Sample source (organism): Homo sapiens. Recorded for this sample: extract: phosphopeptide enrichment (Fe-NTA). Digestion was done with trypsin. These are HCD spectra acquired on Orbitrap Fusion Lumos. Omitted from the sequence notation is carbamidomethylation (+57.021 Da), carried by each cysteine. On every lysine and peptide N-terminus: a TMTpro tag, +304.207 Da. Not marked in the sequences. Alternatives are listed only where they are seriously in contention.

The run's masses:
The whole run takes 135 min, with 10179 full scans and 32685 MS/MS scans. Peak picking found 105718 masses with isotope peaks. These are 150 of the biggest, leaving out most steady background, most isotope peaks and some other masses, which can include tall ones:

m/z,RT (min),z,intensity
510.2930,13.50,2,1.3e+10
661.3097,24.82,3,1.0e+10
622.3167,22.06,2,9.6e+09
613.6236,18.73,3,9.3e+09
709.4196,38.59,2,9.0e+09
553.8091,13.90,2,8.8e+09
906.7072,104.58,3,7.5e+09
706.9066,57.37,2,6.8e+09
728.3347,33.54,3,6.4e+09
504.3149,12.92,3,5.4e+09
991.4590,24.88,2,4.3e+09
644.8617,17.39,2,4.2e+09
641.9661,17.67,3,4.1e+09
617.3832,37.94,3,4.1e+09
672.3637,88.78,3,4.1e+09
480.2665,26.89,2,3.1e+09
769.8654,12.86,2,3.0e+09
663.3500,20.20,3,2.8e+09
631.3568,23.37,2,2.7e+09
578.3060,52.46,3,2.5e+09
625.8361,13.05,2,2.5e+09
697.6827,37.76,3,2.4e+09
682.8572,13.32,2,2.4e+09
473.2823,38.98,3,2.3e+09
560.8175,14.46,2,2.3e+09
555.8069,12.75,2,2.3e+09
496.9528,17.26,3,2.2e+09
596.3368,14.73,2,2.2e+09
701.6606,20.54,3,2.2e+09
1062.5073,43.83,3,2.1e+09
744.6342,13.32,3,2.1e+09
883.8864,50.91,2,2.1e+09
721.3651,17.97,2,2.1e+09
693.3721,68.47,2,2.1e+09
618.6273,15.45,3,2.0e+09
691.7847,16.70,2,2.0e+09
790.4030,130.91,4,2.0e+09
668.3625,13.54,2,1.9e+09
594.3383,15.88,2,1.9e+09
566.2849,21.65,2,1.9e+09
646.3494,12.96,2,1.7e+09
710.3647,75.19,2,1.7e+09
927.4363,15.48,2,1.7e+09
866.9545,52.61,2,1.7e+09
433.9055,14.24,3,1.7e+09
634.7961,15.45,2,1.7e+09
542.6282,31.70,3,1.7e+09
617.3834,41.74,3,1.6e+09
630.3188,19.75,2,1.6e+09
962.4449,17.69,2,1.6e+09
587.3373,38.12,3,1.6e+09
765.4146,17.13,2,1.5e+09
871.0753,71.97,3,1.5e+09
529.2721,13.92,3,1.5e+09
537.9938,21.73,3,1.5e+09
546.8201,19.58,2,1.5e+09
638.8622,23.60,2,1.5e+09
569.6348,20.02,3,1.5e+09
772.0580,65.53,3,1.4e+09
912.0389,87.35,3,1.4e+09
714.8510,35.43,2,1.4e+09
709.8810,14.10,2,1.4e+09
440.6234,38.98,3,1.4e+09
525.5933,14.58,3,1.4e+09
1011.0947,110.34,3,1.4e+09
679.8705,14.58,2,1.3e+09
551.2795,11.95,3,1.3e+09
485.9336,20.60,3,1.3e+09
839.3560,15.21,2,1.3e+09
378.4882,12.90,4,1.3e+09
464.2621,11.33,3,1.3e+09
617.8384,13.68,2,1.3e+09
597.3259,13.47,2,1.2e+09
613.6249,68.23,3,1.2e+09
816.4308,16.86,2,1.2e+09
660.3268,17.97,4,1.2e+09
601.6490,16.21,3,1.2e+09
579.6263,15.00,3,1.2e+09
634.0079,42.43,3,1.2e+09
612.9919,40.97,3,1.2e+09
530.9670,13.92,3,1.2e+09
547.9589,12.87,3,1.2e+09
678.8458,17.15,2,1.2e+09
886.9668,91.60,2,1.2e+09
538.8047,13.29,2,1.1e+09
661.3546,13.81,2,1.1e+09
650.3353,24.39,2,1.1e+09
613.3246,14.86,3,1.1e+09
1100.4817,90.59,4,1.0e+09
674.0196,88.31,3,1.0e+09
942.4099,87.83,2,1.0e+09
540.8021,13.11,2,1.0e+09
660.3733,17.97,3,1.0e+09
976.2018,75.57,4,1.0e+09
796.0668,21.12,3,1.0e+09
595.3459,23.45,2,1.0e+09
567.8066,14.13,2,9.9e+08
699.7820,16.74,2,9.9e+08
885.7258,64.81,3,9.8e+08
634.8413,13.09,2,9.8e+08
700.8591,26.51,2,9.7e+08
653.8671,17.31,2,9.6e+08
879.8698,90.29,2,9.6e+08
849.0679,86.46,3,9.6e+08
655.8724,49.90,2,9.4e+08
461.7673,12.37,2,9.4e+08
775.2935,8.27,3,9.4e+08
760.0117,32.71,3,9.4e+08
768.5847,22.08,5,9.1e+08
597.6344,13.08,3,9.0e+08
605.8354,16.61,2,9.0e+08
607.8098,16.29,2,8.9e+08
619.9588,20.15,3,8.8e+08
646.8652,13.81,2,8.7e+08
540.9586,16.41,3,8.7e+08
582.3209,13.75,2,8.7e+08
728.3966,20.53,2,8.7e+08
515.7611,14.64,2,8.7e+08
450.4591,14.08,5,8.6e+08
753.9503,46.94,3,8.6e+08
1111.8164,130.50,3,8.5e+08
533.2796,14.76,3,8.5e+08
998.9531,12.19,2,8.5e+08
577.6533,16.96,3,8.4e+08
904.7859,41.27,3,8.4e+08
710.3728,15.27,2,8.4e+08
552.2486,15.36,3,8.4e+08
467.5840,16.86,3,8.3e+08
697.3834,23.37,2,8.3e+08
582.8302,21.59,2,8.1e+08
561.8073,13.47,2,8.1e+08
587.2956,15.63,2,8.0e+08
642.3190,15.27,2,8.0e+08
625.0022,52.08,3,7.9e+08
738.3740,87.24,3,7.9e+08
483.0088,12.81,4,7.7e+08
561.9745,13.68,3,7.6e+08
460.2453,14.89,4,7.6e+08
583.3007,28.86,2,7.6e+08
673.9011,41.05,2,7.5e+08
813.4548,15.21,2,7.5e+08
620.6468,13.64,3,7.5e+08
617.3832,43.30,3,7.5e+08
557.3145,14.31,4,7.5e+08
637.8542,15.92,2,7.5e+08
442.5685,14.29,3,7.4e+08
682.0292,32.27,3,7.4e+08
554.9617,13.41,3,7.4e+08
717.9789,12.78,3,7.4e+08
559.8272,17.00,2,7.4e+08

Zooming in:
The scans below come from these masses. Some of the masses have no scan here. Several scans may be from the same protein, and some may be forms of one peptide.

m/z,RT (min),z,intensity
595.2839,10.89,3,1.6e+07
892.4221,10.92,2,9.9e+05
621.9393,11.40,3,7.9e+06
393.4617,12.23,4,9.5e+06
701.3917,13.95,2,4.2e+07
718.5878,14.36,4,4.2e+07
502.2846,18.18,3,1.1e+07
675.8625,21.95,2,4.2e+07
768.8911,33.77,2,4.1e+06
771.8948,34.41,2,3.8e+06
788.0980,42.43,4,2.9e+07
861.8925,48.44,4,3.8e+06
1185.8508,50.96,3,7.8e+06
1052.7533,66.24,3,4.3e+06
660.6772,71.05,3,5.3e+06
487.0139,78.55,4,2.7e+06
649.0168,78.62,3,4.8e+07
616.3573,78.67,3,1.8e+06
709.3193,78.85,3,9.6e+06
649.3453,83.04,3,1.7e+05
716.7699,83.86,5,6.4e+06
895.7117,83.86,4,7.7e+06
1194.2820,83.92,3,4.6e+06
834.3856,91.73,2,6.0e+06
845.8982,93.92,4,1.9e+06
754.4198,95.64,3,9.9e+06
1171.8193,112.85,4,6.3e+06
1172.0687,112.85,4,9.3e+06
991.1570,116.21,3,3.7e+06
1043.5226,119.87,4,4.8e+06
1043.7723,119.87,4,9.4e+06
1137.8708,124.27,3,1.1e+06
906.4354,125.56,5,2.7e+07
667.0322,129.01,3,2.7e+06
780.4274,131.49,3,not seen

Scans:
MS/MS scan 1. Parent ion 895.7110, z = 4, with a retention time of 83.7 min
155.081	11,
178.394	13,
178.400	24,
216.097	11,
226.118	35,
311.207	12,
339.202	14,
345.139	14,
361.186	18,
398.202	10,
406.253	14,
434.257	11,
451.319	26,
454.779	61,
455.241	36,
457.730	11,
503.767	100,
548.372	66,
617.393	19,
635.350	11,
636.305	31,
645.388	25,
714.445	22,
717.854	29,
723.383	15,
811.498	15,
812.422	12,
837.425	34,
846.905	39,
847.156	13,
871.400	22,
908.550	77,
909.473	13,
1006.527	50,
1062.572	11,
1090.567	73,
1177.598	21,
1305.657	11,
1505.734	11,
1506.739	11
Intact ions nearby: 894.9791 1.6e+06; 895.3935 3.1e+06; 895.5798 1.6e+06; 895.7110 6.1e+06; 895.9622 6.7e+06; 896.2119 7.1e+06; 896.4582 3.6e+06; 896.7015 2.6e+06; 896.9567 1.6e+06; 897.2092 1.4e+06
Best match: ETSTNGPVSQEAFSVTGPAAPGALPPPS[+79.9663]PK - 0.90
From: Isoform 2 of E3 ubiquitin-protein ligase ZNF598 (ZNF598, Q86UK7-2)
Fragment annotation: 155.081 internal-GP; 216.097 internal-TN; 226.118 internal-GPA; 339.202 internal-PGAL; 345.139 internal-SQE; 398.202 y4-NH3(2+); 406.253 y5-H3PO4(2+); 434.257 b1; 451.319 y1; 454.779 y6-H3PO4(2+); 455.241 y5(2+); 503.767 y6(2+); 548.372 y2; 617.393 y3-H3PO4; 714.445 y4-H3PO4; 723.383 b4; 811.498 y5-H3PO4; 812.422 y4; 837.425 b5; 908.550 y6-H3PO4; 909.473 y5; 1006.527 y6; 1062.572 a8; 1090.567 b8; 1177.598 b9; 1305.657 b10; 1505.734 b12; 1506.739 b12 13C

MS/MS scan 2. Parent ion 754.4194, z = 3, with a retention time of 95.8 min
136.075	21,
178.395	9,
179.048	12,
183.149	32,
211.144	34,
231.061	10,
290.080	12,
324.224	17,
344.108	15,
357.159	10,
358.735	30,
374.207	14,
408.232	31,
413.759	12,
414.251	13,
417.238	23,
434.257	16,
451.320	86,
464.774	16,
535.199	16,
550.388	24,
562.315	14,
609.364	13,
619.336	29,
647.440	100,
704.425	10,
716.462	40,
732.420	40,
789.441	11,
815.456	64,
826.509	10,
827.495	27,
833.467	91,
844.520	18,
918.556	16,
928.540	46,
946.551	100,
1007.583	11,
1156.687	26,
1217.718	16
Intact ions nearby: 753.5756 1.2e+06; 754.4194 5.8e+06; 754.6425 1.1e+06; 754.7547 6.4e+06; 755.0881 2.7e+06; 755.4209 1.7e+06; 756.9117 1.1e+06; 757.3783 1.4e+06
Best match: EQGLTLPLYQS[+79.9663]PVK - 0.99
From: Breast cancer type 2 susceptibility protein (BRCA2, P51587)
Fragment annotation: 136.075 imm. Y; 183.149 internal-LP-CO; 211.144 internal-LP; 324.224 y3(2+); 358.735 y4-H3PO4(2+); 374.207 internal-PLY; 434.257 b1; 451.320 y1; 550.388 y2; 562.315 b2; 609.364 y8-H3PO4(2+); 619.336 b3; 647.440 y3; 704.425 a4; 716.462 y4-H3PO4; 732.420 b4; 815.456 b5-H2O; 833.467 b5; 844.520 y5-H3PO4; 918.556 a6; 928.540 b6-H2O; 946.551 b6; 1007.583 y6-H3PO4; 1156.687 b8; 1217.718 y8-H3PO4

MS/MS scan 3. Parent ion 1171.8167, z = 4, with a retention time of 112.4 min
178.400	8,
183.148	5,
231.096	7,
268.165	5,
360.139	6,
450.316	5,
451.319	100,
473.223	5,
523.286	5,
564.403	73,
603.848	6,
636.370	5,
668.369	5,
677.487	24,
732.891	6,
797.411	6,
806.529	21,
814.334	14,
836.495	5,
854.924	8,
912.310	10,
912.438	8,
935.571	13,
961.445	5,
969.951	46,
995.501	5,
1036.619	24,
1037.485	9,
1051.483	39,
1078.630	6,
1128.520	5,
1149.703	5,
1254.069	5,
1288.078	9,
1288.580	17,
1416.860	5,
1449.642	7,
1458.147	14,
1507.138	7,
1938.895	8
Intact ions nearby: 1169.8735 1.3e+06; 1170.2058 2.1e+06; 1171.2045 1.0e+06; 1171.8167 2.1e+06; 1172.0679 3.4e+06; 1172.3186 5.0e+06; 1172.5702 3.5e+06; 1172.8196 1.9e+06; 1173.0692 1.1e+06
Best match: RTFQQIQEEEDDDYPGSYS[+79.9663]PQDPSAGPLLTEELIK - 0.80 / RTFQQIQEEEDDDYPGS[+79.9663]YSPQDPSAGPLLTEELIK - 0.20
The site of the modification is ambiguous.
From: Regulation of nuclear pre-mRNA domain-containing protein 1B (RPRD1B, Q9NQG5)
Fragment annotation, taking the likeliest candidate: 231.096 internal-TE; 268.165 internal-GPL; 360.139 internal-TEE; 451.319 y1; 473.223 internal-LTEE; 523.286 internal-PSAGPL; 564.403 y2; 603.848 b7(2+); 668.369 b8(2+); 677.487 y3; 732.891 b9(2+); 797.411 b10(2+); 806.529 y4; 836.495 y13(2+); 854.924 b11(2+); 912.438 b12(2+); 935.571 y5; 961.445 b13-NH3(2+); 969.951 b13(2+); 1036.619 y6; 1051.483 b14(2+); 1078.630 b6; 1128.520 b16(2+); 1149.703 y7; 1288.078 b19-H3PO4(2+); 1288.580 b19-H3PO4(2+) 13C; 1416.860 y10; 1458.147 b22-H3PO4(2+); 1507.138 b22(2+); 1938.895 b13

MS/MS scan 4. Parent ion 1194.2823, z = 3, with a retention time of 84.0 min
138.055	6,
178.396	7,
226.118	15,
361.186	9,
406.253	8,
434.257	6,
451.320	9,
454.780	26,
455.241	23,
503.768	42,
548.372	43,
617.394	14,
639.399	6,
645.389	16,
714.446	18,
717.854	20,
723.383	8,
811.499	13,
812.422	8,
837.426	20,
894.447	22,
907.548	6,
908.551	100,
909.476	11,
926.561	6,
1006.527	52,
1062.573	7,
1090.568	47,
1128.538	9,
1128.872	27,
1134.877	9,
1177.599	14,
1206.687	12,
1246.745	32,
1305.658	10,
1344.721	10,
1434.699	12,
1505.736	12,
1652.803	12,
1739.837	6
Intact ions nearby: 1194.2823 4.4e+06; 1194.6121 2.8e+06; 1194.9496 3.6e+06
Best match: ETSTNGPVSQEAFSVTGPAAPGALPPPS[+79.9663]PK as its M+1 isotope - 0.99
From: Isoform 2 of E3 ubiquitin-protein ligase ZNF598 (ZNF598, Q86UK7-2)
Fragment annotation: 226.118 internal-GPA; 406.253 y5-H3PO4(2+); 434.257 b1; 451.320 y1; 454.780 y6-H3PO4(2+); 455.241 y5(2+); 503.768 y6(2+); 548.372 y2; 617.394 y3-H3PO4; 714.446 y4-H3PO4; 723.383 b4; 811.499 y5-H3PO4; 812.422 y4; 837.426 b5; 894.447 b6; 908.551 y6-H3PO4; 909.476 y5; 1006.527 y6; 1062.573 a8; 1090.568 b8; 1177.599 b9; 1246.745 y10-H3PO4; 1305.658 b10; 1344.721 y10; 1434.699 b11; 1505.736 b12; 1652.803 b13; 1739.837 b14

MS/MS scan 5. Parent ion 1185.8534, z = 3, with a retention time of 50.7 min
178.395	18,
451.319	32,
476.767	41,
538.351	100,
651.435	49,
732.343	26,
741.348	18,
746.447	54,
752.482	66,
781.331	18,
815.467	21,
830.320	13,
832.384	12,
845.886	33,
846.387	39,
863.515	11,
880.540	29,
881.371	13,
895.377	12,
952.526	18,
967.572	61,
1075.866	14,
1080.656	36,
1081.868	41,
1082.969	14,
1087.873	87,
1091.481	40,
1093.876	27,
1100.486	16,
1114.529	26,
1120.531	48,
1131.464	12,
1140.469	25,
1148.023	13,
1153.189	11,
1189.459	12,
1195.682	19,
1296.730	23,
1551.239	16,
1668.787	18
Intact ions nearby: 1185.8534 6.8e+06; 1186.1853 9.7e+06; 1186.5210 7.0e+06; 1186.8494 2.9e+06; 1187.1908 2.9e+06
Best match: GLRDS[+79.9663]HS[+79.9663]S[+79.9663]EEDEASSQTDLSQTISK - 0.80
From: Torsin-1A-interacting protein 1 (TOR1AIP1, Q5JTV8), if the peptide is right
Fragment annotation: 451.319 y1; 476.767 b6-H3PO4(2+); 538.351 y2; 651.435 y3; 746.447 b4; 752.482 y4; 815.467 b5-H3PO4; 830.320 b11-H3PO4(2+); 863.515 y5-NH3; 880.540 y5; 952.526 b6-H3PO4; 967.572 y6; 1080.656 y7; 1153.189 p-H3PO4(3+); 1189.459 b18-H3PO4(2+); 1195.682 y8; 1296.730 y9

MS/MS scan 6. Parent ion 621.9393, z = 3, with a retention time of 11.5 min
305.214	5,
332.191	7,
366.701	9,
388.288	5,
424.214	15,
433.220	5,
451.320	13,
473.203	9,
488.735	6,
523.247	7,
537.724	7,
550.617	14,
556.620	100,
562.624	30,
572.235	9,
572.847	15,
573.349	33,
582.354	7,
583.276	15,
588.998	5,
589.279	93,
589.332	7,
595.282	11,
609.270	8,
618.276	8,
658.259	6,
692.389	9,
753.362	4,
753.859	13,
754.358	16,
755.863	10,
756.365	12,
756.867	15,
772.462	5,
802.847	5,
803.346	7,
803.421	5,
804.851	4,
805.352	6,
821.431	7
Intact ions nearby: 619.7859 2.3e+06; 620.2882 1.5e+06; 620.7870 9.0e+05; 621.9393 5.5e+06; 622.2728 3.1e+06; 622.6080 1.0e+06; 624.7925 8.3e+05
Best match: SRDS[+79.9663]DES[+79.9663]GDK - 0.85 / S[+79.9663]RDSDES[+79.9663]GDK - 0.10
The site of the modification is ambiguous.
From: Torsin-1A-interacting protein 1 (TOR1AIP1, Q5JTV8)
Fragment annotation, taking the likeliest candidate: 305.214 whole tag; 332.191 b3(2+); 366.701 b4-H3PO4(2+); 424.214 b5-H3PO4(2+); 451.320 y1; 473.203 b5(2+); 488.735 b6-H3PO4(2+); 537.724 b6(2+); 572.235 b7-H3PO4(2+); 589.279 p-H3PO4(3+); 658.259 b9-H3PO4(2+); 692.389 y4-H3PO4; 821.431 y5-H3PO4

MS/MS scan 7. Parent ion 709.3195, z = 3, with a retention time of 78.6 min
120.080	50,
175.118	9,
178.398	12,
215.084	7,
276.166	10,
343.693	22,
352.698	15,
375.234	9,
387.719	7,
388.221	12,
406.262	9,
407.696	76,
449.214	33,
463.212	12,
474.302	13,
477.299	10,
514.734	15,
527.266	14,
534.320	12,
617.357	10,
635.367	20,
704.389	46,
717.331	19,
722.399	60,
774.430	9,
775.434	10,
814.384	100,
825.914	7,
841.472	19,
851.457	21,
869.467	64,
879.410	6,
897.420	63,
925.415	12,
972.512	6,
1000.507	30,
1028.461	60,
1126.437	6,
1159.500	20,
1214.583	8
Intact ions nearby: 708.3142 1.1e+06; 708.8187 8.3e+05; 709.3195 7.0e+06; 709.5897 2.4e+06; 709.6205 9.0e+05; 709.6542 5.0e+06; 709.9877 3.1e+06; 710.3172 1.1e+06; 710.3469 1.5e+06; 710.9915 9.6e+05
Best match: TAGTSFMMT[+79.9663]PY[+79.9663]VVTR - 0.99
From: Isoform 1 of Mitogen-activated protein kinase 8 (MAPK8, P45983-2) (or a close relative)
Fragment annotation: 120.080 imm. F; 175.118 y1; 276.166 y2; 375.234 y3; 406.262 b1; 407.696 y6(2+); 449.214 y7-H3PO4(2+); 474.302 y4; 477.299 b2; 514.734 y8-H3PO4(2+); 534.320 b3; 617.357 b4-H2O; 635.367 b4; 704.389 b5-H2O; 717.331 y5; 722.399 b5; 814.384 y6; 841.472 a6; 851.457 b6-H2O; 869.467 b6; 897.420 y7-H3PO4; 972.512 a7; 1000.507 b7; 1028.461 y8-H3PO4; 1126.437 y8; 1159.500 y9-H3PO4; 1214.583 b9-H3PO4

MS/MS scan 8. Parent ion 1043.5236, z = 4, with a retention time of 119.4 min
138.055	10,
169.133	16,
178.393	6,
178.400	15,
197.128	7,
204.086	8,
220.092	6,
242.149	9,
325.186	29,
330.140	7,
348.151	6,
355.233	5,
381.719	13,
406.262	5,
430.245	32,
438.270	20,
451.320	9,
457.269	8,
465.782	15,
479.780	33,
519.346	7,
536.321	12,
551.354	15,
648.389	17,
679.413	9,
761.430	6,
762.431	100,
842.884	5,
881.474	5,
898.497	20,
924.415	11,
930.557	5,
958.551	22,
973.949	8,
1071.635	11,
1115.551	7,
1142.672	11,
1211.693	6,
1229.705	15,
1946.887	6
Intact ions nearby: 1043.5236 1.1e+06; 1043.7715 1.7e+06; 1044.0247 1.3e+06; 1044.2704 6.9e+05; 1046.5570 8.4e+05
Best match: TLENPVLASPPKEDEDGAS[+79.9663]EENYVPVQLLQSN - 0.65 / TLENPVLASPPKEDEDGASEENY[+79.9663]VPVQLLQSN - 0.15 / TLENPVLAS[+79.9663]PPKEDEDGASEENYVPVQLLQSN - 0.10
The site of the modification is ambiguous.
From: Transient receptor potential cation channel subfamily V member 2 (TRPV2, Q9Y5S1)
Fragment annotation, taking the likeliest candidate: 169.133 internal-PV-CO; 197.128 internal-PV; 220.092 y2; 242.149 internal-QL; 325.186 internal-PVQ; 330.140 y3-H2O; 348.151 y3; 355.233 internal-QLL; 406.262 b1; 438.270 internal-PVQL; 519.346 b2; 551.354 internal-PVQLL; 648.389 b3; 679.413 internal-PVQLLQ; 762.431 b4; 881.474 y8-NH3; 898.497 y8; 930.557 a6; 958.551 b6; 1071.635 b7; 1142.672 b8; 1211.693 b9-H2O; 1229.705 b9

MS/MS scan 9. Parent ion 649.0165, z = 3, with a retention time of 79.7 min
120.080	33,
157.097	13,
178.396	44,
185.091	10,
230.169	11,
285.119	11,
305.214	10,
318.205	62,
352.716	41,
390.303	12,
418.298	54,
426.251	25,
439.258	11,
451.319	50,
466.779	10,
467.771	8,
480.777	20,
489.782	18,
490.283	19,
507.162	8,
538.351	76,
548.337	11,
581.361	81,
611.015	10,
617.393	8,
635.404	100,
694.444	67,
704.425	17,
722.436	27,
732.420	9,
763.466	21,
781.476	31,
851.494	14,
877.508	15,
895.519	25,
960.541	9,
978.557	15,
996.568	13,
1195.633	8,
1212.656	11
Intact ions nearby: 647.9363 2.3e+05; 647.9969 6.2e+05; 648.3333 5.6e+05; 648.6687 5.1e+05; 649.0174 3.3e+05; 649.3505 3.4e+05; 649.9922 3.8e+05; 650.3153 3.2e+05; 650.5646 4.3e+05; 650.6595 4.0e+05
Best match: IYISNTFS[+79.9663]PSK - 0.99
From: SWI/SNF-related matrix-associated actin-dependent regulator of chromatin subfamily D member 2 (SMARCD2, Q92925)
Fragment annotation: 120.080 imm. F; 157.097 internal-PS-CO; 185.091 internal-PS; 305.214 whole tag; 318.205 y3(2+); 352.716 y4-H3PO4(2+); 390.303 a1; 418.298 b1; 426.251 y5-H3PO4(2+); 451.319 y1; 538.351 y2; 581.361 b2; 617.393 y3-H2O; 635.404 y3; 694.444 b3; 704.425 y4-H3PO4; 763.466 b4-H2O; 781.476 b4; 851.494 y5-H3PO4; 877.508 b5-H2O; 895.519 b5; 978.557 b6-H2O; 996.568 b6; 1212.656 b8-H3PO4

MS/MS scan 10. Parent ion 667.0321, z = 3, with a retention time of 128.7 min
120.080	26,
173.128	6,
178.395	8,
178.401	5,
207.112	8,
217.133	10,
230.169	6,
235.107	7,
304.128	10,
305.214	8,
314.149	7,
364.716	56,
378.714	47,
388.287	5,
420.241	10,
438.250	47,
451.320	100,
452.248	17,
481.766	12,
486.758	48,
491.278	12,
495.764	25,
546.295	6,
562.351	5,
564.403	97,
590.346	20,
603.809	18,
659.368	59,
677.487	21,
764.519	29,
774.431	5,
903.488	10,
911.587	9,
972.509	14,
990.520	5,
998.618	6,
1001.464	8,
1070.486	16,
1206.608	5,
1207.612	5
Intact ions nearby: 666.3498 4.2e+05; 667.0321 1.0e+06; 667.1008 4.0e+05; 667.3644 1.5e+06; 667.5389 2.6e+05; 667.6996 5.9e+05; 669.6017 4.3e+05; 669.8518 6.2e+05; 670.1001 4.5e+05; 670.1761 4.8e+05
Best match: DAVS[+79.9663]PFSFSLLK - 0.99
From: Serine/threonine-protein phosphatase 6 regulatory ankyrin repeat subunit C (ANKRD52, Q8NB46)
Fragment annotation: 120.080 imm. F; 207.112 internal-FS-CO; 235.107 internal-FS; 305.214 whole tag; 420.241 b1; 451.320 y1; 491.278 b2; 562.351 a3; 564.403 y2; 590.346 b3; 659.368 b4-H3PO4; 677.487 y3; 764.519 y4; 903.488 b6-H3PO4; 911.587 y5; 990.520 b7-H3PO4; 998.618 y6; 1001.464 b6; 1070.486 b7-H2O

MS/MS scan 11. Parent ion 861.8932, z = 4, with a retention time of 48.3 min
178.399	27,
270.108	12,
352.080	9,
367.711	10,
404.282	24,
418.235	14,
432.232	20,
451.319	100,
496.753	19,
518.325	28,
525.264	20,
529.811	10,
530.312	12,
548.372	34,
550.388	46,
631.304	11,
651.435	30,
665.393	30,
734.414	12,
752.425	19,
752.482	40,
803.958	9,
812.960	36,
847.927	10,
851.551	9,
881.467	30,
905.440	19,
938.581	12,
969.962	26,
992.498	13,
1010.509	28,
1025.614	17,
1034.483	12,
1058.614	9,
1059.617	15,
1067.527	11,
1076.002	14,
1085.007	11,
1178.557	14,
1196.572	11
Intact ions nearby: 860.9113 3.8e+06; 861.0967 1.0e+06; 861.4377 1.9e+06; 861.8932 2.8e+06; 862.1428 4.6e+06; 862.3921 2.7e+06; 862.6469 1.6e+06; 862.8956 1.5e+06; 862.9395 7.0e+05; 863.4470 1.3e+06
Best match: VNFSEEGET[+79.9663]EEDDQDSSHSSVTTVK - 0.95
From: Torsin-1A-interacting protein 1 (TOR1AIP1, Q5JTV8)
Fragment annotation: 404.282 b1; 451.319 y1; 518.325 b2; 550.388 y2; 651.435 y3; 665.393 b3; 734.414 b4-H2O; 752.425 b4; 752.482 y4; 847.927 y13(2+); 851.551 y5; 881.467 b5; 905.440 y14(2+); 938.581 y6; 969.962 y15(2+); 992.498 b6-H2O; 1010.509 b6; 1025.614 y7; 1034.483 y16(2+); 1067.527 b7; 1076.002 y17-H3PO4(2+); 1178.557 b8-H2O; 1196.572 b8

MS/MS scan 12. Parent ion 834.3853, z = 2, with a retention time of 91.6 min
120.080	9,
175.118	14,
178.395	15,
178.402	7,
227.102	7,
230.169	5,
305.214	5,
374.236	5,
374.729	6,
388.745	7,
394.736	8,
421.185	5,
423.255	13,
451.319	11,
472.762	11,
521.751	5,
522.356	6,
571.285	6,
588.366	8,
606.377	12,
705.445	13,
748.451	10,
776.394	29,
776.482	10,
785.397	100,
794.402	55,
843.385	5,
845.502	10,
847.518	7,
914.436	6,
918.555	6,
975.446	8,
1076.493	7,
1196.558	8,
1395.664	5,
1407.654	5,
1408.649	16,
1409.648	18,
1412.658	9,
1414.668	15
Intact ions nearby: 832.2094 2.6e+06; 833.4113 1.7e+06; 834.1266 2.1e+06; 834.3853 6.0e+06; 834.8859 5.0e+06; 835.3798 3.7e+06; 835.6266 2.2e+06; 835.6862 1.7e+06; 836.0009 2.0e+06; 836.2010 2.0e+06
Best match: S[+79.9663]GTFDLLEMDR - 0.90
From: 4'-phosphopantetheine phosphatase (PANK4, Q9NVE7)
Fragment annotation: 120.080 imm. F; 175.118 y1; 305.214 whole tag; 421.185 y3; 776.394 y6; 785.397 p-H3PO4(2+); 794.402 b5-H3PO4; 1196.558 y10; 1395.664 b10-H3PO4

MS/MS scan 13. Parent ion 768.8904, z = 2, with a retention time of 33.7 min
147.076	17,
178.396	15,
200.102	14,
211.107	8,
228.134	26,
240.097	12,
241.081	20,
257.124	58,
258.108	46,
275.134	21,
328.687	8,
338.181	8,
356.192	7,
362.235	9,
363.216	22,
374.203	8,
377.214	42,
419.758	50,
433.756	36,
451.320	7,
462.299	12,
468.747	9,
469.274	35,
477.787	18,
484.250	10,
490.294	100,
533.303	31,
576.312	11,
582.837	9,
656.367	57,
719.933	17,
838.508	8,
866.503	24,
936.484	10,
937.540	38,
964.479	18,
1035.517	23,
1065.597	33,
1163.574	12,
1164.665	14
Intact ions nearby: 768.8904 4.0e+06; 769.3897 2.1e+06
Best match: GQPS[+79.9663]PLAQVQQ - 0.99
From: Isoform 1 of Mitogen-activated protein kinase 8 (MAPK8, P45983-2) (or a close relative)
Fragment annotation: 147.076 y1; 200.102 internal-AQ; 228.134 internal-QV; 257.124 y2-H2O; 258.108 y2-NH3; 275.134 y2; 356.192 y3-H2O; 362.235 b1; 374.203 y3; 462.299 a2; 484.250 y4-H2O; 490.294 b2; 656.367 b4-H3PO4; 866.503 b6-H3PO4; 936.484 a6; 937.540 b7-H3PO4; 964.479 b6; 1035.517 b7; 1065.597 b8-H3PO4; 1163.574 b8; 1164.665 b9-H3PO4

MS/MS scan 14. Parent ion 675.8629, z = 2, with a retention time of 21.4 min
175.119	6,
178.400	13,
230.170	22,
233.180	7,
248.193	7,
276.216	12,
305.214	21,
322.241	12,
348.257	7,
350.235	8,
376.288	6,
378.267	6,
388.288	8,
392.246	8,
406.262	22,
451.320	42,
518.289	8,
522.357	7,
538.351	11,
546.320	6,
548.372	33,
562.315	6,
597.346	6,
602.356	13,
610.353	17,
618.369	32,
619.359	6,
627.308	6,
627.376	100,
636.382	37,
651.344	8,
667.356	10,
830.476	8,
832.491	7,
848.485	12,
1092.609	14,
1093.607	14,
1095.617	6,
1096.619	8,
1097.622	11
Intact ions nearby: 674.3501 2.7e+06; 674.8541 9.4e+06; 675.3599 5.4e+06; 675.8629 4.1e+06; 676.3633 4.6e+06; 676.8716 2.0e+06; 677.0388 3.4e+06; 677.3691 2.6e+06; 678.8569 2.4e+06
Best match: unidentified

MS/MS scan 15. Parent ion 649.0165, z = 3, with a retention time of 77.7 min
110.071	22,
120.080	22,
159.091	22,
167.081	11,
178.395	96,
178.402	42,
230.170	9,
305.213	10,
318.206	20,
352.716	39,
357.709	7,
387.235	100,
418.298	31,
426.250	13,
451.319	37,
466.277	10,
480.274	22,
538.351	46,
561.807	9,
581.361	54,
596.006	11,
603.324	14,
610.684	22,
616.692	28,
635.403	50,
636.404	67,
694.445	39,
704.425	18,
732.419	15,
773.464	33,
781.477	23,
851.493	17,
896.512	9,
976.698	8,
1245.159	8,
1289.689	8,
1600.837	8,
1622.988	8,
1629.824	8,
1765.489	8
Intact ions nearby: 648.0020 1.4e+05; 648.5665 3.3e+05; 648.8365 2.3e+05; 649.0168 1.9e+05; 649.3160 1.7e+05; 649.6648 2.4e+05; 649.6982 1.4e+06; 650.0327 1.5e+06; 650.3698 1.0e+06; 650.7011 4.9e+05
Same precursor as scan 9, but 2 min earlier. The peaks in common include that scan's b1, b2, b3, b4, y1, y2, y3 and y3(2+).
Best match: IYISNTFS[+79.9663]PSK - 0.99
From: SWI/SNF-related matrix-associated actin-dependent regulator of chromatin subfamily D member 2 (SMARCD2, Q92925)
Fragment annotation: 120.080 imm. F; 305.213 whole tag; 318.206 y3(2+); 352.716 y4-H3PO4(2+); 418.298 b1; 426.250 y5-H3PO4(2+); 451.319 y1; 538.351 y2; 581.361 b2; 635.403 y3; 694.445 b3; 704.425 y4-H3PO4; 781.477 b4; 851.493 y5-H3PO4

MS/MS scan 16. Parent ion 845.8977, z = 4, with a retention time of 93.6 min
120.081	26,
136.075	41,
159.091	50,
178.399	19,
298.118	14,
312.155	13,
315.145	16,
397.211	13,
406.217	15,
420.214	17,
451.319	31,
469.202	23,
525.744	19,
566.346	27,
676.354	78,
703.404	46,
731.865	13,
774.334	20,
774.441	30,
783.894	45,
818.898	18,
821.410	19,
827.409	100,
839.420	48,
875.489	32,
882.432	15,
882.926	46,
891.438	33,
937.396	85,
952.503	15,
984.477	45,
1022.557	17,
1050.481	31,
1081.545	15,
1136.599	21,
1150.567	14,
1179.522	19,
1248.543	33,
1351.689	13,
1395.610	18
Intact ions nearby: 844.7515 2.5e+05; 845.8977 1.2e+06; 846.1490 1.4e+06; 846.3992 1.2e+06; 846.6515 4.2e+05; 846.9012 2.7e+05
Best match: SS[+79.9663]SQYIESFWQSSQSQNFTAHDK - 0.45 / SSS[+79.9663]QYIESFWQSSQSQNFTAHDK - 0.30 / S[+79.9663]SSQYIESFWQSSQSQNFTAHDK - 0.20
The site of the modification is ambiguous.
From: Torsin-1A-interacting protein 1 (TOR1AIP1, Q5JTV8)
Fragment annotation, taking the likeliest candidate: 120.081 imm. F; 136.075 imm. Y; 159.091 imm. W; 315.145 internal-WQ; 451.319 y1; 566.346 y2; 676.354 y9(2+); 703.404 y3; 731.865 y10-NH3(2+); 774.334 b4; 774.441 y4; 783.894 y11(2+); 818.898 y12-NH3(2+); 821.410 p-H3PO4(4+); 827.409 y12(2+); 839.420 b5-H3PO4; 875.489 y5; 882.432 y13-H2O(2+); 882.926 y13-NH3(2+); 891.438 y13(2+); 937.396 b5; 952.503 b6-H3PO4; 984.477 y14(2+); 1022.557 y6; 1050.481 b6; 1081.545 b7-H3PO4; 1136.599 y7; 1179.522 b7; 1248.543 b8-H2O; 1351.689 y9; 1395.610 b9-H2O

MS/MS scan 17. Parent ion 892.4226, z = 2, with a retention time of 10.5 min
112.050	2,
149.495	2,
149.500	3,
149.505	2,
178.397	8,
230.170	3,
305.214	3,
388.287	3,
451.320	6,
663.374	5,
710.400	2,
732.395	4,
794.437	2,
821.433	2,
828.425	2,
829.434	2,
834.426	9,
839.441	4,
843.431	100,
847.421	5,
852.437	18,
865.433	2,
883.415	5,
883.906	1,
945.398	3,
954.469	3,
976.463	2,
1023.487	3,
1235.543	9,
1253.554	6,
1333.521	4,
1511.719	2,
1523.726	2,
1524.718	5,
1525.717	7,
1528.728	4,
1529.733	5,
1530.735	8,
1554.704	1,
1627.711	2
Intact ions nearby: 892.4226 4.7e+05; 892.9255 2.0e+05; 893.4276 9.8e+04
Best match: SRDS[+79.9663]DESGDK - 0.98
From: Torsin-1A-interacting protein 1 (TOR1AIP1, Q5JTV8)
Fragment annotation: 305.214 whole tag; 451.320 y1; 663.374 b3; 710.400 y4; 732.395 b4-H3PO4; 821.433 y5-H2O; 839.441 y5; 843.431 p-H3PO4(2+); 847.421 b5-H3PO4; 883.415 p-H2O(2+); 883.906 p-NH3(2+); 945.398 b5; 954.469 y6; 976.463 b6-H3PO4; 1023.487 y7-H3PO4; 1235.543 b9-H3PO4; 1333.521 b9

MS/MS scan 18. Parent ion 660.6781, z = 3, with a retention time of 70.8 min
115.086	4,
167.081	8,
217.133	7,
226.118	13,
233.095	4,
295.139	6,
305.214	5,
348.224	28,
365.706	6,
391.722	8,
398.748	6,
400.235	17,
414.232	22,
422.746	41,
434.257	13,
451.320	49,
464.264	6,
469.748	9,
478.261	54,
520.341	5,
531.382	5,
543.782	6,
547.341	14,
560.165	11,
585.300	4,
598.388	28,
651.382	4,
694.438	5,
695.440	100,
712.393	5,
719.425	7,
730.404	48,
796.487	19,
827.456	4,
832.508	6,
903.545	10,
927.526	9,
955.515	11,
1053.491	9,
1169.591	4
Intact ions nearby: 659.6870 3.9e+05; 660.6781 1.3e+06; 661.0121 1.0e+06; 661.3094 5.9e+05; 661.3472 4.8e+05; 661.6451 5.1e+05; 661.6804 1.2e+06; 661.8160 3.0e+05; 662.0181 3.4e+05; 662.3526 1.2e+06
Best match: ELNS[+79.9663]PQMTPFK - 0.99
From: Breast cancer type 2 susceptibility protein (BRCA2, P51587)
Fragment annotation: 226.118 internal-PQ; 233.095 internal-MT; 305.214 whole tag; 348.224 y3(2+); 398.748 y4(2+); 434.257 b1; 451.320 y1; 464.264 y5(2+); 547.341 b2; 598.388 y2; 695.440 y3; 730.404 b4-H3PO4; 796.487 y4; 827.456 b5-H3PO4; 927.526 y5; 955.515 b6-H3PO4; 1053.491 b6

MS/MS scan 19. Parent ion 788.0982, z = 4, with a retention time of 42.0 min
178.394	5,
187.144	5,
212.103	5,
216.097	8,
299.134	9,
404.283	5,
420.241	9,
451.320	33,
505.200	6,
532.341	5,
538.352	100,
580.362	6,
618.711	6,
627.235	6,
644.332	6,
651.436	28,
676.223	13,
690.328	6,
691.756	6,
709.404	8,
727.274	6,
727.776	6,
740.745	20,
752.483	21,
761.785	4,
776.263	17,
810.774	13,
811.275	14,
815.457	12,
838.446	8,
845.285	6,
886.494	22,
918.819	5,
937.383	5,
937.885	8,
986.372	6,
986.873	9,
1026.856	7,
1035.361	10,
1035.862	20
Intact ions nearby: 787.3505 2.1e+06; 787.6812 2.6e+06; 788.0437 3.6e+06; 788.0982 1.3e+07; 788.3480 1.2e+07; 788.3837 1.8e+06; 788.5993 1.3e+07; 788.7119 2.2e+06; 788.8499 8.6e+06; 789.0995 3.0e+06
Best match: DSHS[+79.9663]S[+79.9663]EEDEASSQTDLSQTISK - 0.85 / DS[+79.9663]HS[+79.9663]SEEDEASSQTDLSQTISK - 0.05 / DS[+79.9663]HSS[+79.9663]EEDEASSQTDLSQTISK - 0.05
The site of the modification is ambiguous.
From: Torsin-1A-interacting protein 1 (TOR1AIP1, Q5JTV8)
Fragment annotation, taking the likeliest candidate: 216.097 internal-SQ; 420.241 b1; 451.320 y1; 505.200 b6-H3PO4(2+); 538.352 y2; 618.711 b7(2+); 627.235 b8-H3PO4(2+); 644.332 b3; 651.436 y3; 676.223 b8(2+); 691.756 b9-H3PO4(2+); 727.274 b10-H3PO4(2+); 727.776 b10-H3PO4(2+) 13C; 740.745 b9(2+); 752.483 y4; 776.263 b10(2+); 810.774 b11-H2O(2+); 811.275 b11-H2O(2+) 13C; 918.819 b13-NH3(2+); 986.372 b15-H3PO4(2+); 986.873 b15-H3PO4(2+) 13C; 1026.856 b15-NH3(2+); 1035.361 b15(2+); 1035.862 b15(2+) 13C

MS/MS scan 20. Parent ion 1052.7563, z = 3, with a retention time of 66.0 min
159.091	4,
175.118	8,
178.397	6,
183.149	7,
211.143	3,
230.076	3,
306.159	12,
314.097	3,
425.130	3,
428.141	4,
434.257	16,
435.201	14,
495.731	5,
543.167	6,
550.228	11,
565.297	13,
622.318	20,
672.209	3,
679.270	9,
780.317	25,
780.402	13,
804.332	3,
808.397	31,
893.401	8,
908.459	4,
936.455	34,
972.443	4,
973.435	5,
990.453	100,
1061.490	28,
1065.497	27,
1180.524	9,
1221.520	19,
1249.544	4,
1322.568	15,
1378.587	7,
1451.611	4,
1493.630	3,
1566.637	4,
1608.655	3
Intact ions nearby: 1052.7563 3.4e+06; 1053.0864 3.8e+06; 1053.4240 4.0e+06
Best match: EMGWQEDS[+79.9663]ENDETCAPLTEDEMR - 0.99
From: Vasculin (GPBP1, Q86WP2)
Fragment annotation: 159.091 imm. W; 175.118 y1; 183.149 internal-PL-CO; 211.143 internal-PL; 230.076 internal-ND; 306.159 y2; 434.257 b1; 435.201 y3; 495.731 y8(2+); 550.228 y4; 565.297 b2; 622.318 b3; 679.270 y5; 780.317 y6; 780.402 a4; 808.397 b4; 893.401 y7; 908.459 a5; 936.455 b5; 972.443 y8-H2O; 973.435 y8-NH3; 990.453 y8; 1061.490 y9; 1065.497 b6; 1180.524 b7; 1221.520 y10; 1249.544 b8-H3PO4; 1322.568 y11; 1378.587 b9-H3PO4; 1451.611 y12; 1566.637 y13

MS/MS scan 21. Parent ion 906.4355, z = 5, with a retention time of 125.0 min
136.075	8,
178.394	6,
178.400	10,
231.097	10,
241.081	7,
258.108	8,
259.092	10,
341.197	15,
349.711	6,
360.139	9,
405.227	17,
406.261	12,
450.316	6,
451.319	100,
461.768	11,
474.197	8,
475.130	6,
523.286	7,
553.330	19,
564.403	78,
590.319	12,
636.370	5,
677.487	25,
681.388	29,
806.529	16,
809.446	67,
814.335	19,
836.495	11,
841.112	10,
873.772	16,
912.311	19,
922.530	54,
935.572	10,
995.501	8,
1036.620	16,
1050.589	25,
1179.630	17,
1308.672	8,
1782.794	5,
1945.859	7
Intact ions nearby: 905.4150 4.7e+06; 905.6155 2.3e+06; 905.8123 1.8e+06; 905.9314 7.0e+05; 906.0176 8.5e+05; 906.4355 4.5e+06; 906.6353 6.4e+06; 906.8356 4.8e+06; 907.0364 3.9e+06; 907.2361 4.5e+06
Best match: TFQQIQEEEDDDYPGSYS[+79.9663]PQDPSAGPLLTEELIK - 0.75 / TFQQIQEEEDDDYPGS[+79.9663]YSPQDPSAGPLLTEELIK - 0.20
The site of the modification is ambiguous.
From: Regulation of nuclear pre-mRNA domain-containing protein 1B (RPRD1B, Q9NQG5)
Fragment annotation, taking the likeliest candidate: 136.075 imm. Y; 231.097 internal-TE; 241.081 internal-EE-H2O; 258.108 internal-QE; 259.092 internal-EE; 360.139 internal-TEE; 406.261 b1; 451.319 y1; 475.130 internal-EDDD; 523.286 internal-PSAGPL; 553.330 b2; 564.403 y2; 677.487 y3; 681.388 b3; 806.529 y4; 809.446 b4; 836.495 y13(2+); 922.530 b5; 935.572 y5; 1036.620 y6; 1050.589 b6; 1179.630 b7; 1308.672 b8; 1782.794 b12; 1945.859 b13

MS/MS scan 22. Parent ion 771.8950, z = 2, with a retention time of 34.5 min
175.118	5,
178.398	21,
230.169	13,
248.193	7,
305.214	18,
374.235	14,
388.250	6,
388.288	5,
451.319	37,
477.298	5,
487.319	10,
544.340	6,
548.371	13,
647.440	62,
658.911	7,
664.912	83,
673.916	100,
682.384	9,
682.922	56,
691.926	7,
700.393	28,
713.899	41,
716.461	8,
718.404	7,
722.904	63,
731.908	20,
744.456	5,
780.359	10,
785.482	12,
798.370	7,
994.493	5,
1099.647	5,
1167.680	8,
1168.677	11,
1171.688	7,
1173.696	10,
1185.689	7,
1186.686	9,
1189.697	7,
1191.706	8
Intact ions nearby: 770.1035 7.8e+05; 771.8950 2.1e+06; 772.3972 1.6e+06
Best match: S[+79.9663]LGSS[+79.9663]PVK - 0.90 / S[+79.9663]LGS[+79.9663]SPVK - 0.10
The site of the modification is ambiguous.
From: Retroelement silencing factor 1 (RESF1, Q9HCM1)
Fragment annotation, taking the likeliest candidate: 305.214 whole tag; 451.319 y1; 487.319 b2-H3PO4; 544.340 b3-H3PO4; 647.440 y3; 716.461 y4-H3PO4; 722.904 p-H3PO4(2+); 798.370 b5-H3PO4; 994.493 b7-H3PO4

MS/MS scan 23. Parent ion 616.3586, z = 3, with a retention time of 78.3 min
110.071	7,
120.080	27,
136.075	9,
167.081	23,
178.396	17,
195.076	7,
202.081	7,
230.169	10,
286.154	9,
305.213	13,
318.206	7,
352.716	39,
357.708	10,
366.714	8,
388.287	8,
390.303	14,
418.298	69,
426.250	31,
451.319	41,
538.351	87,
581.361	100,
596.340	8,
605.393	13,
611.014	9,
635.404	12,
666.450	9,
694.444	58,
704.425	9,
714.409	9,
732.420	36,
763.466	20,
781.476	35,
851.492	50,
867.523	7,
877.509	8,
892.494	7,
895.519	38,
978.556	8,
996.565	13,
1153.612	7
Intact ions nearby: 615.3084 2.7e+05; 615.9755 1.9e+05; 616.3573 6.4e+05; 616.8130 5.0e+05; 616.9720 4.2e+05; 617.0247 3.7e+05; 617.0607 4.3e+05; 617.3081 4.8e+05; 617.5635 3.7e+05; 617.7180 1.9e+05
Relative to scan 9, this peptide measures about 97.97 Da lighter. The peaks in common include scan 9's b3, b4, b5, b6, y1, y2, y3 and y3(2+).
Best match: IYISNTFS[-18.0106]PSK - 0.90
From: SWI/SNF-related matrix-associated actin-dependent regulator of chromatin subfamily D member 2 (SMARCD2, Q92925)
Fragment annotation: 120.080 imm. F; 136.075 imm. Y; 167.081 internal-S[-18.0106]P; 202.081 internal-SN; 305.213 whole tag; 318.206 y3(2+); 352.716 y4(2+); 390.303 a1; 418.298 b1; 426.250 y5(2+); 451.319 y1; 538.351 y2; 581.361 b2; 635.404 y3; 666.450 a3; 694.444 b3; 704.425 y4; 763.466 b4-H2O; 781.476 b4; 851.492 y5; 867.523 a5; 877.509 b5-H2O; 895.519 b5; 978.556 b6-H2O; 996.565 b6; 1153.612 y8

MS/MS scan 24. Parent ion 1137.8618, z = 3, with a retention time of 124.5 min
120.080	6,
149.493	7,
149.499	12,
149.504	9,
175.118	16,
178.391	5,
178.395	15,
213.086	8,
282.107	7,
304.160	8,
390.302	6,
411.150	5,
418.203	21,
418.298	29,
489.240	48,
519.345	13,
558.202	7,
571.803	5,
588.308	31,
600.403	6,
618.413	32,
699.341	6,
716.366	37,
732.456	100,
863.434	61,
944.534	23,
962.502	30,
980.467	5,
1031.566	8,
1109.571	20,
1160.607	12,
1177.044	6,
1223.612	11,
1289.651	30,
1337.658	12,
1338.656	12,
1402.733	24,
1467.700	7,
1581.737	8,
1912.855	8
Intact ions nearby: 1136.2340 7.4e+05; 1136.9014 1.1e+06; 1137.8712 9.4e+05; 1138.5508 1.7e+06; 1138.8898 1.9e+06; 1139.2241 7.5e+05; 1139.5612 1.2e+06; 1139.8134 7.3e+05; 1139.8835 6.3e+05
Best match: ITVNPDSEELFS[+79.9663]DNENNFVFQVANER - 0.99
From: Breast cancer type 2 susceptibility protein (BRCA2, P51587)
Fragment annotation: 120.080 imm. F; 175.118 y1; 213.086 internal-PD; 304.160 y2; 390.302 a1; 418.203 y3; 418.298 b1; 489.240 y4; 519.345 b2; 558.202 internal-PDSEE; 588.308 y5; 600.403 b3-H2O; 618.413 b3; 699.341 y6-NH3; 716.366 y6; 732.456 b4; 863.434 y7; 944.534 b6; 962.502 y8; 1031.566 b7; 1109.571 y9; 1160.607 b8; 1223.612 y10; 1289.651 b9; 1337.658 y11; 1338.656 y11 13C; 1402.733 b10

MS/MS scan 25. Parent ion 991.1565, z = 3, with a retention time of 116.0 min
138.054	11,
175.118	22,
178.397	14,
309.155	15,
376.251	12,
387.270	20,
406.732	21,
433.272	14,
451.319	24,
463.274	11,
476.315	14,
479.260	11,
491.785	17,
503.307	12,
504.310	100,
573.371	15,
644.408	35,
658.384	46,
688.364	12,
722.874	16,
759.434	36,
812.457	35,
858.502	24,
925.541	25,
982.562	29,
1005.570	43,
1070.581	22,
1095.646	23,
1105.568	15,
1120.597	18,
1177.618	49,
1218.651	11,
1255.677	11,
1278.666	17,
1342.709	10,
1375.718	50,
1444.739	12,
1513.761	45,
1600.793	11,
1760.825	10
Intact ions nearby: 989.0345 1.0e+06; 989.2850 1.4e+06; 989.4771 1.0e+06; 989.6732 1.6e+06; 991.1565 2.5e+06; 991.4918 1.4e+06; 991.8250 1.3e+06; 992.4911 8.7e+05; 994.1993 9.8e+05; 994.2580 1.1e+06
Best match: AGAPGPGLGLCSSS[+79.9663]PTGDFVDASVLVR - 0.95
From: Putative EP400-like protein (EP400P1, Q6ZTU2)
Fragment annotation: 175.118 y1; 309.155 internal-PGPG; 376.251 b1; 387.270 y3; 433.272 b2; 476.315 a3; 479.260 internal-PGPGLG; 504.310 b3; 573.371 y5; 644.408 y6; 658.384 b5; 688.364 y13(2+); 722.874 y14-H3PO4(2+); 759.434 y7; 812.457 b7; 858.502 y8; 925.541 b8; 982.562 b9; 1005.570 y9; 1095.646 b10; 1120.597 y10; 1177.618 y11; 1255.677 b11; 1278.666 y12; 1342.709 b12; 1375.718 y13; 1444.739 y14-H3PO4

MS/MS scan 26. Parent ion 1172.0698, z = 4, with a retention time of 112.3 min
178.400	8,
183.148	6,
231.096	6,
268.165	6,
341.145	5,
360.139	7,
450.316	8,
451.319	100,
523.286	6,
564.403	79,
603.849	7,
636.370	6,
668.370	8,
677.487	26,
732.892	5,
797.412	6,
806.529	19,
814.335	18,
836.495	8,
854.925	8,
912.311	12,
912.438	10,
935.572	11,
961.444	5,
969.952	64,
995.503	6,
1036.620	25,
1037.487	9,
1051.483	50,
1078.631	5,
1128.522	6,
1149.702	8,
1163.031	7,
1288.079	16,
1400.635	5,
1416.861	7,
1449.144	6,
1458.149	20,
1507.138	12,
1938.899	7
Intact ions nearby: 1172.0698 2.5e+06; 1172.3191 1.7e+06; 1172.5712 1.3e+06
Best match: RTFQQIQEEEDDDYPGSYS[+79.9663]PQDPSAGPLLTEELIK as its M+1 isotope - 0.50 / RTFQQIQEEEDDDYPGS[+79.9663]YSPQDPSAGPLLTEELIK as its M+1 isotope - 0.50
The site of the modification is ambiguous.
From: Regulation of nuclear pre-mRNA domain-containing protein 1B (RPRD1B, Q9NQG5)
Fragment annotation, taking the likeliest candidate: 231.096 internal-TE; 268.165 internal-GPL; 341.145 internal-PQD; 360.139 internal-TEE; 451.319 y1; 523.286 internal-PSAGPL; 564.403 y2; 603.849 b7(2+); 668.370 b8(2+); 677.487 y3; 732.892 b9(2+); 797.412 b10(2+); 806.529 y4; 836.495 y13(2+); 854.925 b11(2+); 912.438 b12(2+); 935.572 y5; 961.444 b13-NH3(2+); 969.952 b13(2+); 1036.620 y6; 1051.483 b14(2+); 1078.631 b6; 1128.522 b16(2+); 1149.702 y7; 1163.031 b17-H2O(2+); 1288.079 b19-H3PO4(2+); 1400.635 b21-H3PO4(2+); 1416.861 y10; 1458.149 b22-H3PO4(2+); 1507.138 b22(2+); 1938.899 b13

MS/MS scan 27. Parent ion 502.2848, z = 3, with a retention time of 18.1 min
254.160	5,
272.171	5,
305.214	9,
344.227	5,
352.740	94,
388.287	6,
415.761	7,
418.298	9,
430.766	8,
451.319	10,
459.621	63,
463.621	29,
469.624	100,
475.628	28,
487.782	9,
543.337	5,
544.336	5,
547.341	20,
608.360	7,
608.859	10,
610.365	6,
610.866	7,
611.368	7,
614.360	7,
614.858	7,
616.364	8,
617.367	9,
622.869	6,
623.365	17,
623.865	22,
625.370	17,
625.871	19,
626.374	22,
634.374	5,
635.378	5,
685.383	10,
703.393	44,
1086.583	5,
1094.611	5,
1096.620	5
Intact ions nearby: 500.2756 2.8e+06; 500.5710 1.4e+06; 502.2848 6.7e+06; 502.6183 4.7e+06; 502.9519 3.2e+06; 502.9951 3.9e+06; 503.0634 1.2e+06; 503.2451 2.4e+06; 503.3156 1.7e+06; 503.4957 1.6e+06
Best match: LESS[+79.9663]PRK - 0.65
From: Retroelement silencing factor 1 (RESF1, Q9HCM1), if the peptide is right
Fragment annotation: 254.160 internal-PR; 305.214 whole tag; 344.227 y3-NH3(2+); 352.740 y3(2+); 418.298 b1; 430.766 y5-H3PO4(2+); 451.319 y1; 469.624 p-H3PO4(3+); 547.341 b2; 616.364 b3-H2O; 634.374 b3; 703.393 b4-H3PO4

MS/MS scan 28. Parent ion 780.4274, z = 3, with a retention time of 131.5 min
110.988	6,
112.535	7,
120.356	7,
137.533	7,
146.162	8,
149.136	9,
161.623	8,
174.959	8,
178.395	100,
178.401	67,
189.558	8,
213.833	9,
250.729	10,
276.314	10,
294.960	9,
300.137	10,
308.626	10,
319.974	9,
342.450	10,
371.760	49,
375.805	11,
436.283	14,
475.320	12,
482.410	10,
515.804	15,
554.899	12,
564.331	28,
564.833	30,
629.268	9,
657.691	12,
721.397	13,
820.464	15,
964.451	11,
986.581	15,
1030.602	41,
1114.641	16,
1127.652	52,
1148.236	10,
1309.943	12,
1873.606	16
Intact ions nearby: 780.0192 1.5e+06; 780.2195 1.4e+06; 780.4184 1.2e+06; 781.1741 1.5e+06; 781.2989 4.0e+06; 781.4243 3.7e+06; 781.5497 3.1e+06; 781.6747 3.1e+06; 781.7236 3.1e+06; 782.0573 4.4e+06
Best match: GILS[+79.9663]ITDQPPLVQAIFSR - 0.75 / GILSIT[+79.9663]DQPPLVQAIFSR - 0.15
The site of the modification is ambiguous.
From: Serine/threonine-protein phosphatase 6 regulatory ankyrin repeat subunit C (ANKRD52, Q8NB46)
Fragment annotation, taking the likeliest candidate: 475.320 b2; 515.804 y9(2+); 564.331 y10(2+); 564.833 y10(2+) 13C; 721.397 y6; 820.464 y7; 986.581 b7-H3PO4; 1030.602 y9; 1114.641 b8-H3PO4; 1127.652 y10

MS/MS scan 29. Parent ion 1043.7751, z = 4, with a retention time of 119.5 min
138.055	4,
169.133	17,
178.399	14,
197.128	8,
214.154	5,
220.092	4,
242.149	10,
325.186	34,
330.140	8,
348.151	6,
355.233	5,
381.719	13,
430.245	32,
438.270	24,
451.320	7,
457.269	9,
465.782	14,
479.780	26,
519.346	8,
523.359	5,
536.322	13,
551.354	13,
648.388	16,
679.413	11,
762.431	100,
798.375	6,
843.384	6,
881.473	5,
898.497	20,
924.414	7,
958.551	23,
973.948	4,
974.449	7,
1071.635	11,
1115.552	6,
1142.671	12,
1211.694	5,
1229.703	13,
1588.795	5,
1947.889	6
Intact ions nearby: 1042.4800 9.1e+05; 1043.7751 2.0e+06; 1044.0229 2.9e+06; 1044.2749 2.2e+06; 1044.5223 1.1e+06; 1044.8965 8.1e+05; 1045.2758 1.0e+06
Best match: TLENPVLASPPKEDEDGAS[+79.9663]EENYVPVQLLQSN as its M+1 isotope - 0.60 / TLENPVLASPPKEDEDGASEENY[+79.9663]VPVQLLQSN as its M+1 isotope - 0.15 / TLENPVLAS[+79.9663]PPKEDEDGASEENYVPVQLLQSN as its M+1 isotope - 0.10
The site of the modification is ambiguous.
From: Transient receptor potential cation channel subfamily V member 2 (TRPV2, Q9Y5S1)
Fragment annotation, taking the likeliest candidate: 169.133 internal-PV-CO; 197.128 internal-PV; 214.154 internal-QL-CO; 220.092 y2; 242.149 internal-QL; 325.186 internal-PVQ; 330.140 y3-H2O; 348.151 y3; 355.233 internal-QLL; 438.270 internal-PVQL; 519.346 b2; 551.354 internal-PVQLL; 648.388 b3; 679.413 internal-PVQLLQ; 762.431 b4; 881.473 y8-NH3; 898.497 y8; 958.551 b6; 1071.635 b7; 1142.671 b8; 1211.694 b9-H2O; 1229.703 b9

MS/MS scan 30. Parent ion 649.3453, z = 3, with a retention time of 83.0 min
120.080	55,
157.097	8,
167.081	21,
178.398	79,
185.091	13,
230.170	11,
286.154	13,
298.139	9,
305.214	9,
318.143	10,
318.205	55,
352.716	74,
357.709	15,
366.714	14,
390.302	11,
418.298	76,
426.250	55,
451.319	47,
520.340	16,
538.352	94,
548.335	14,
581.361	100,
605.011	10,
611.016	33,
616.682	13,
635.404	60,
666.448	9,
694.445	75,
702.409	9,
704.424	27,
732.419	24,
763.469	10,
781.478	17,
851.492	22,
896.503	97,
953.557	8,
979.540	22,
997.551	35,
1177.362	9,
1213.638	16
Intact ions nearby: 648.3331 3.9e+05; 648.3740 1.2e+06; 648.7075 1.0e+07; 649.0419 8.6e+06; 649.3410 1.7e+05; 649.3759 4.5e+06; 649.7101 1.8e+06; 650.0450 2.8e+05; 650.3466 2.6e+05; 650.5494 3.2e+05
Against scan 9, the neutral mass is about 0.99 Da heavier. The peaks in common include that scan's b1, b2, b3, b4, y1, y2, y3 and y3(2+). Shifted by that mass: that scan's b5 to 896.503.
Best match: IYISN[+0.9840]T[+79.9663]FSPSK - 0.60 / IYISNTFS[+79.9663]PSK as its M+1 isotope - 0.10
From: SWI/SNF-related matrix-associated actin-dependent regulator of chromatin subfamily D member 2 (SMARCD2, Q92925), if the peptide is right
Fragment annotation, taking the likeliest candidate: 120.080 imm. F; 157.097 internal-SP-CO; 167.081 internal-SP-H2O; 185.091 internal-SP; 305.214 whole tag; 318.205 y3(2+); 352.716 y4-H2O(2+); 390.302 a1; 418.298 b1; 426.250 y5-H2O(2+); 451.319 y1; 520.340 y2-H2O; 538.352 y2; 581.361 b2; 616.682 p-H3PO4(3+); 635.404 y3; 666.448 a3; 694.445 b3; 704.424 y4-H2O; 763.469 b4-H2O; 781.478 b4; 851.492 y5-H2O; 896.503 b5; 979.540 b6-H3PO4; 1213.638 b8-H3PO4

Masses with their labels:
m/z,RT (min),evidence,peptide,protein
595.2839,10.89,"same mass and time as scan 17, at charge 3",SRDS[+79.9663]DESGDK,TOR1AIP1
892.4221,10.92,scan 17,SRDS[+79.9663]DESGDK,TOR1AIP1
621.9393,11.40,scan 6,SRDS[+79.9663]DES[+79.9663]GDK (site uncertain),TOR1AIP1
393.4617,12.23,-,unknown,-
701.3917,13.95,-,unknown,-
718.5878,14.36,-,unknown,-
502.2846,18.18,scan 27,LESS[+79.9663]PRK (uncertain),"RESF1, if the peptide is right"
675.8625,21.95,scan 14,unknown,-
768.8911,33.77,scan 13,GQPS[+79.9663]PLAQVQQ,MAPK8 (or a close relative)
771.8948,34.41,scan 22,S[+79.9663]LGSS[+79.9663]PVK (site uncertain),RESF1
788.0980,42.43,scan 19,DSHS[+79.9663]S[+79.9663]EEDEASSQTDLSQTISK (site uncertain),TOR1AIP1
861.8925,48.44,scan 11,VNFSEEGET[+79.9663]EEDDQDSSHSSVTTVK,TOR1AIP1
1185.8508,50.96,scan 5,GLRDS[+79.9663]HS[+79.9663]S[+79.9663]EEDEASSQTDLSQTISK (uncertain),"TOR1AIP1, if the peptide is right"
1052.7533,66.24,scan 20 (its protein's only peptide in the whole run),EMGWQEDS[+79.9663]ENDETCAPLTEDEMR,GPBP1 (rests on one peptide)
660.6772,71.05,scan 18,ELNS[+79.9663]PQMTPFK,BRCA2
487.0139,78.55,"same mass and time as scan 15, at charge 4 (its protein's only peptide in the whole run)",IYISNTFS[+79.9663]PSK,SMARCD2 (rests on one peptide)
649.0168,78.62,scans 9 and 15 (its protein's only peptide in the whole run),IYISNTFS[+79.9663]PSK,SMARCD2 (rests on one peptide)
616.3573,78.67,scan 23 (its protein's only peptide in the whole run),IYISNTFS[-18.0106]PSK,SMARCD2 (rests on one peptide)
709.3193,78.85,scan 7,TAGTSFMMT[+79.9663]PY[+79.9663]VVTR,MAPK8 (or a close relative)
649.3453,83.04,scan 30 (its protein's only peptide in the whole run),IYISN[+0.9840]T[+79.9663]FSPSK (uncertain),"SMARCD2, if the peptide is right (rests on one peptide)"
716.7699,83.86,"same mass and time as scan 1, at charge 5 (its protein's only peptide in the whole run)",ETSTNGPVSQEAFSVTGPAAPGALPPPS[+79.9663]PK,ZNF598 (rests on one peptide)
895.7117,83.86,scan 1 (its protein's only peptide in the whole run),ETSTNGPVSQEAFSVTGPAAPGALPPPS[+79.9663]PK,ZNF598 (rests on one peptide)
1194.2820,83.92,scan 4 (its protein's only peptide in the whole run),ETSTNGPVSQEAFSVTGPAAPGALPPPS[+79.9663]PK as its M+1 isotope,ZNF598 (rests on one peptide)
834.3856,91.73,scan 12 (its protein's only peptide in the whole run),S[+79.9663]GTFDLLEMDR,PANK4 (rests on one peptide)
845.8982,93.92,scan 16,SS[+79.9663]SQYIESFWQSSQSQNFTAHDK (site uncertain),TOR1AIP1
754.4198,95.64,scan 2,EQGLTLPLYQS[+79.9663]PVK,BRCA2
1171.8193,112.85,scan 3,RTFQQIQEEEDDDYPGSYS[+79.9663]PQDPSAGPLLTEELIK (site uncertain),RPRD1B
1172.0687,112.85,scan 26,RTFQQIQEEEDDDYPGSYS[+79.9663]PQDPSAGPLLTEELIK as its M+1 isotope (site uncertain),RPRD1B
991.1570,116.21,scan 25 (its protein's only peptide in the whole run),AGAPGPGLGLCSSS[+79.9663]PTGDFVDASVLVR,EP400P1 (rests on one peptide)
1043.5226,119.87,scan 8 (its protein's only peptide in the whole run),TLENPVLASPPKEDEDGAS[+79.9663]EENYVPVQLLQSN (site uncertain),TRPV2 (rests on one peptide)
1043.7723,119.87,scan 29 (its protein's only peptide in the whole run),TLENPVLASPPKEDEDGAS[+79.9663]EENYVPVQLLQSN as its M+1 isotope (site uncertain),TRPV2 (rests on one peptide)
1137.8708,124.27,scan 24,ITVNPDSEELFS[+79.9663]DNENNFVFQVANER,BRCA2
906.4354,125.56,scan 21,TFQQIQEEEDDDYPGSYS[+79.9663]PQDPSAGPLLTEELIK (site uncertain),RPRD1B
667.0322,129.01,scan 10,DAVS[+79.9663]PFSFSLLK,ANKRD52
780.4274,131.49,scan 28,GILS[+79.9663]ITDQPPLVQAIFSR (site uncertain),ANKRD52

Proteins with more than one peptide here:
- Scans 2, 18 and 24: 3 peptides of Breast cancer type 2 susceptibility protein (BRCA2, P51587). These scans cover residues 83-96, 873-898 and 3316-3326 of its 3418 residues.
- Scans 3, 21 and 26: 2 peptides of Regulation of nuclear pre-mRNA domain-containing protein 1B (RPRD1B, Q9NQG5). These scans cover residues 148-182 of its 326 residues.
- Scans 6, 11, 16, 17 and 19: 4 peptides of Torsin-1A-interacting protein 1 (TOR1AIP1, Q5JTV8). These scans cover residues 153-174, 212-236, 239-248 and 252-274 of its 583 residues. Scan 5 may belong here too.
- Scans 7 and 13: 2 peptides of Isoform 1 of Mitogen-activated protein kinase 8 (MAPK8, P45983-2). These scans cover residues 175-189 and 374-384 of its 384 residues. Each could also come from a close relative.
- Scans 10 and 28: 2 peptides of Serine/threonine-protein phosphatase 6 regulatory ankyrin repeat subunit C (ANKRD52, Q8NB46). These scans cover residues 2-19 and 1025-1036 of its 1076 residues.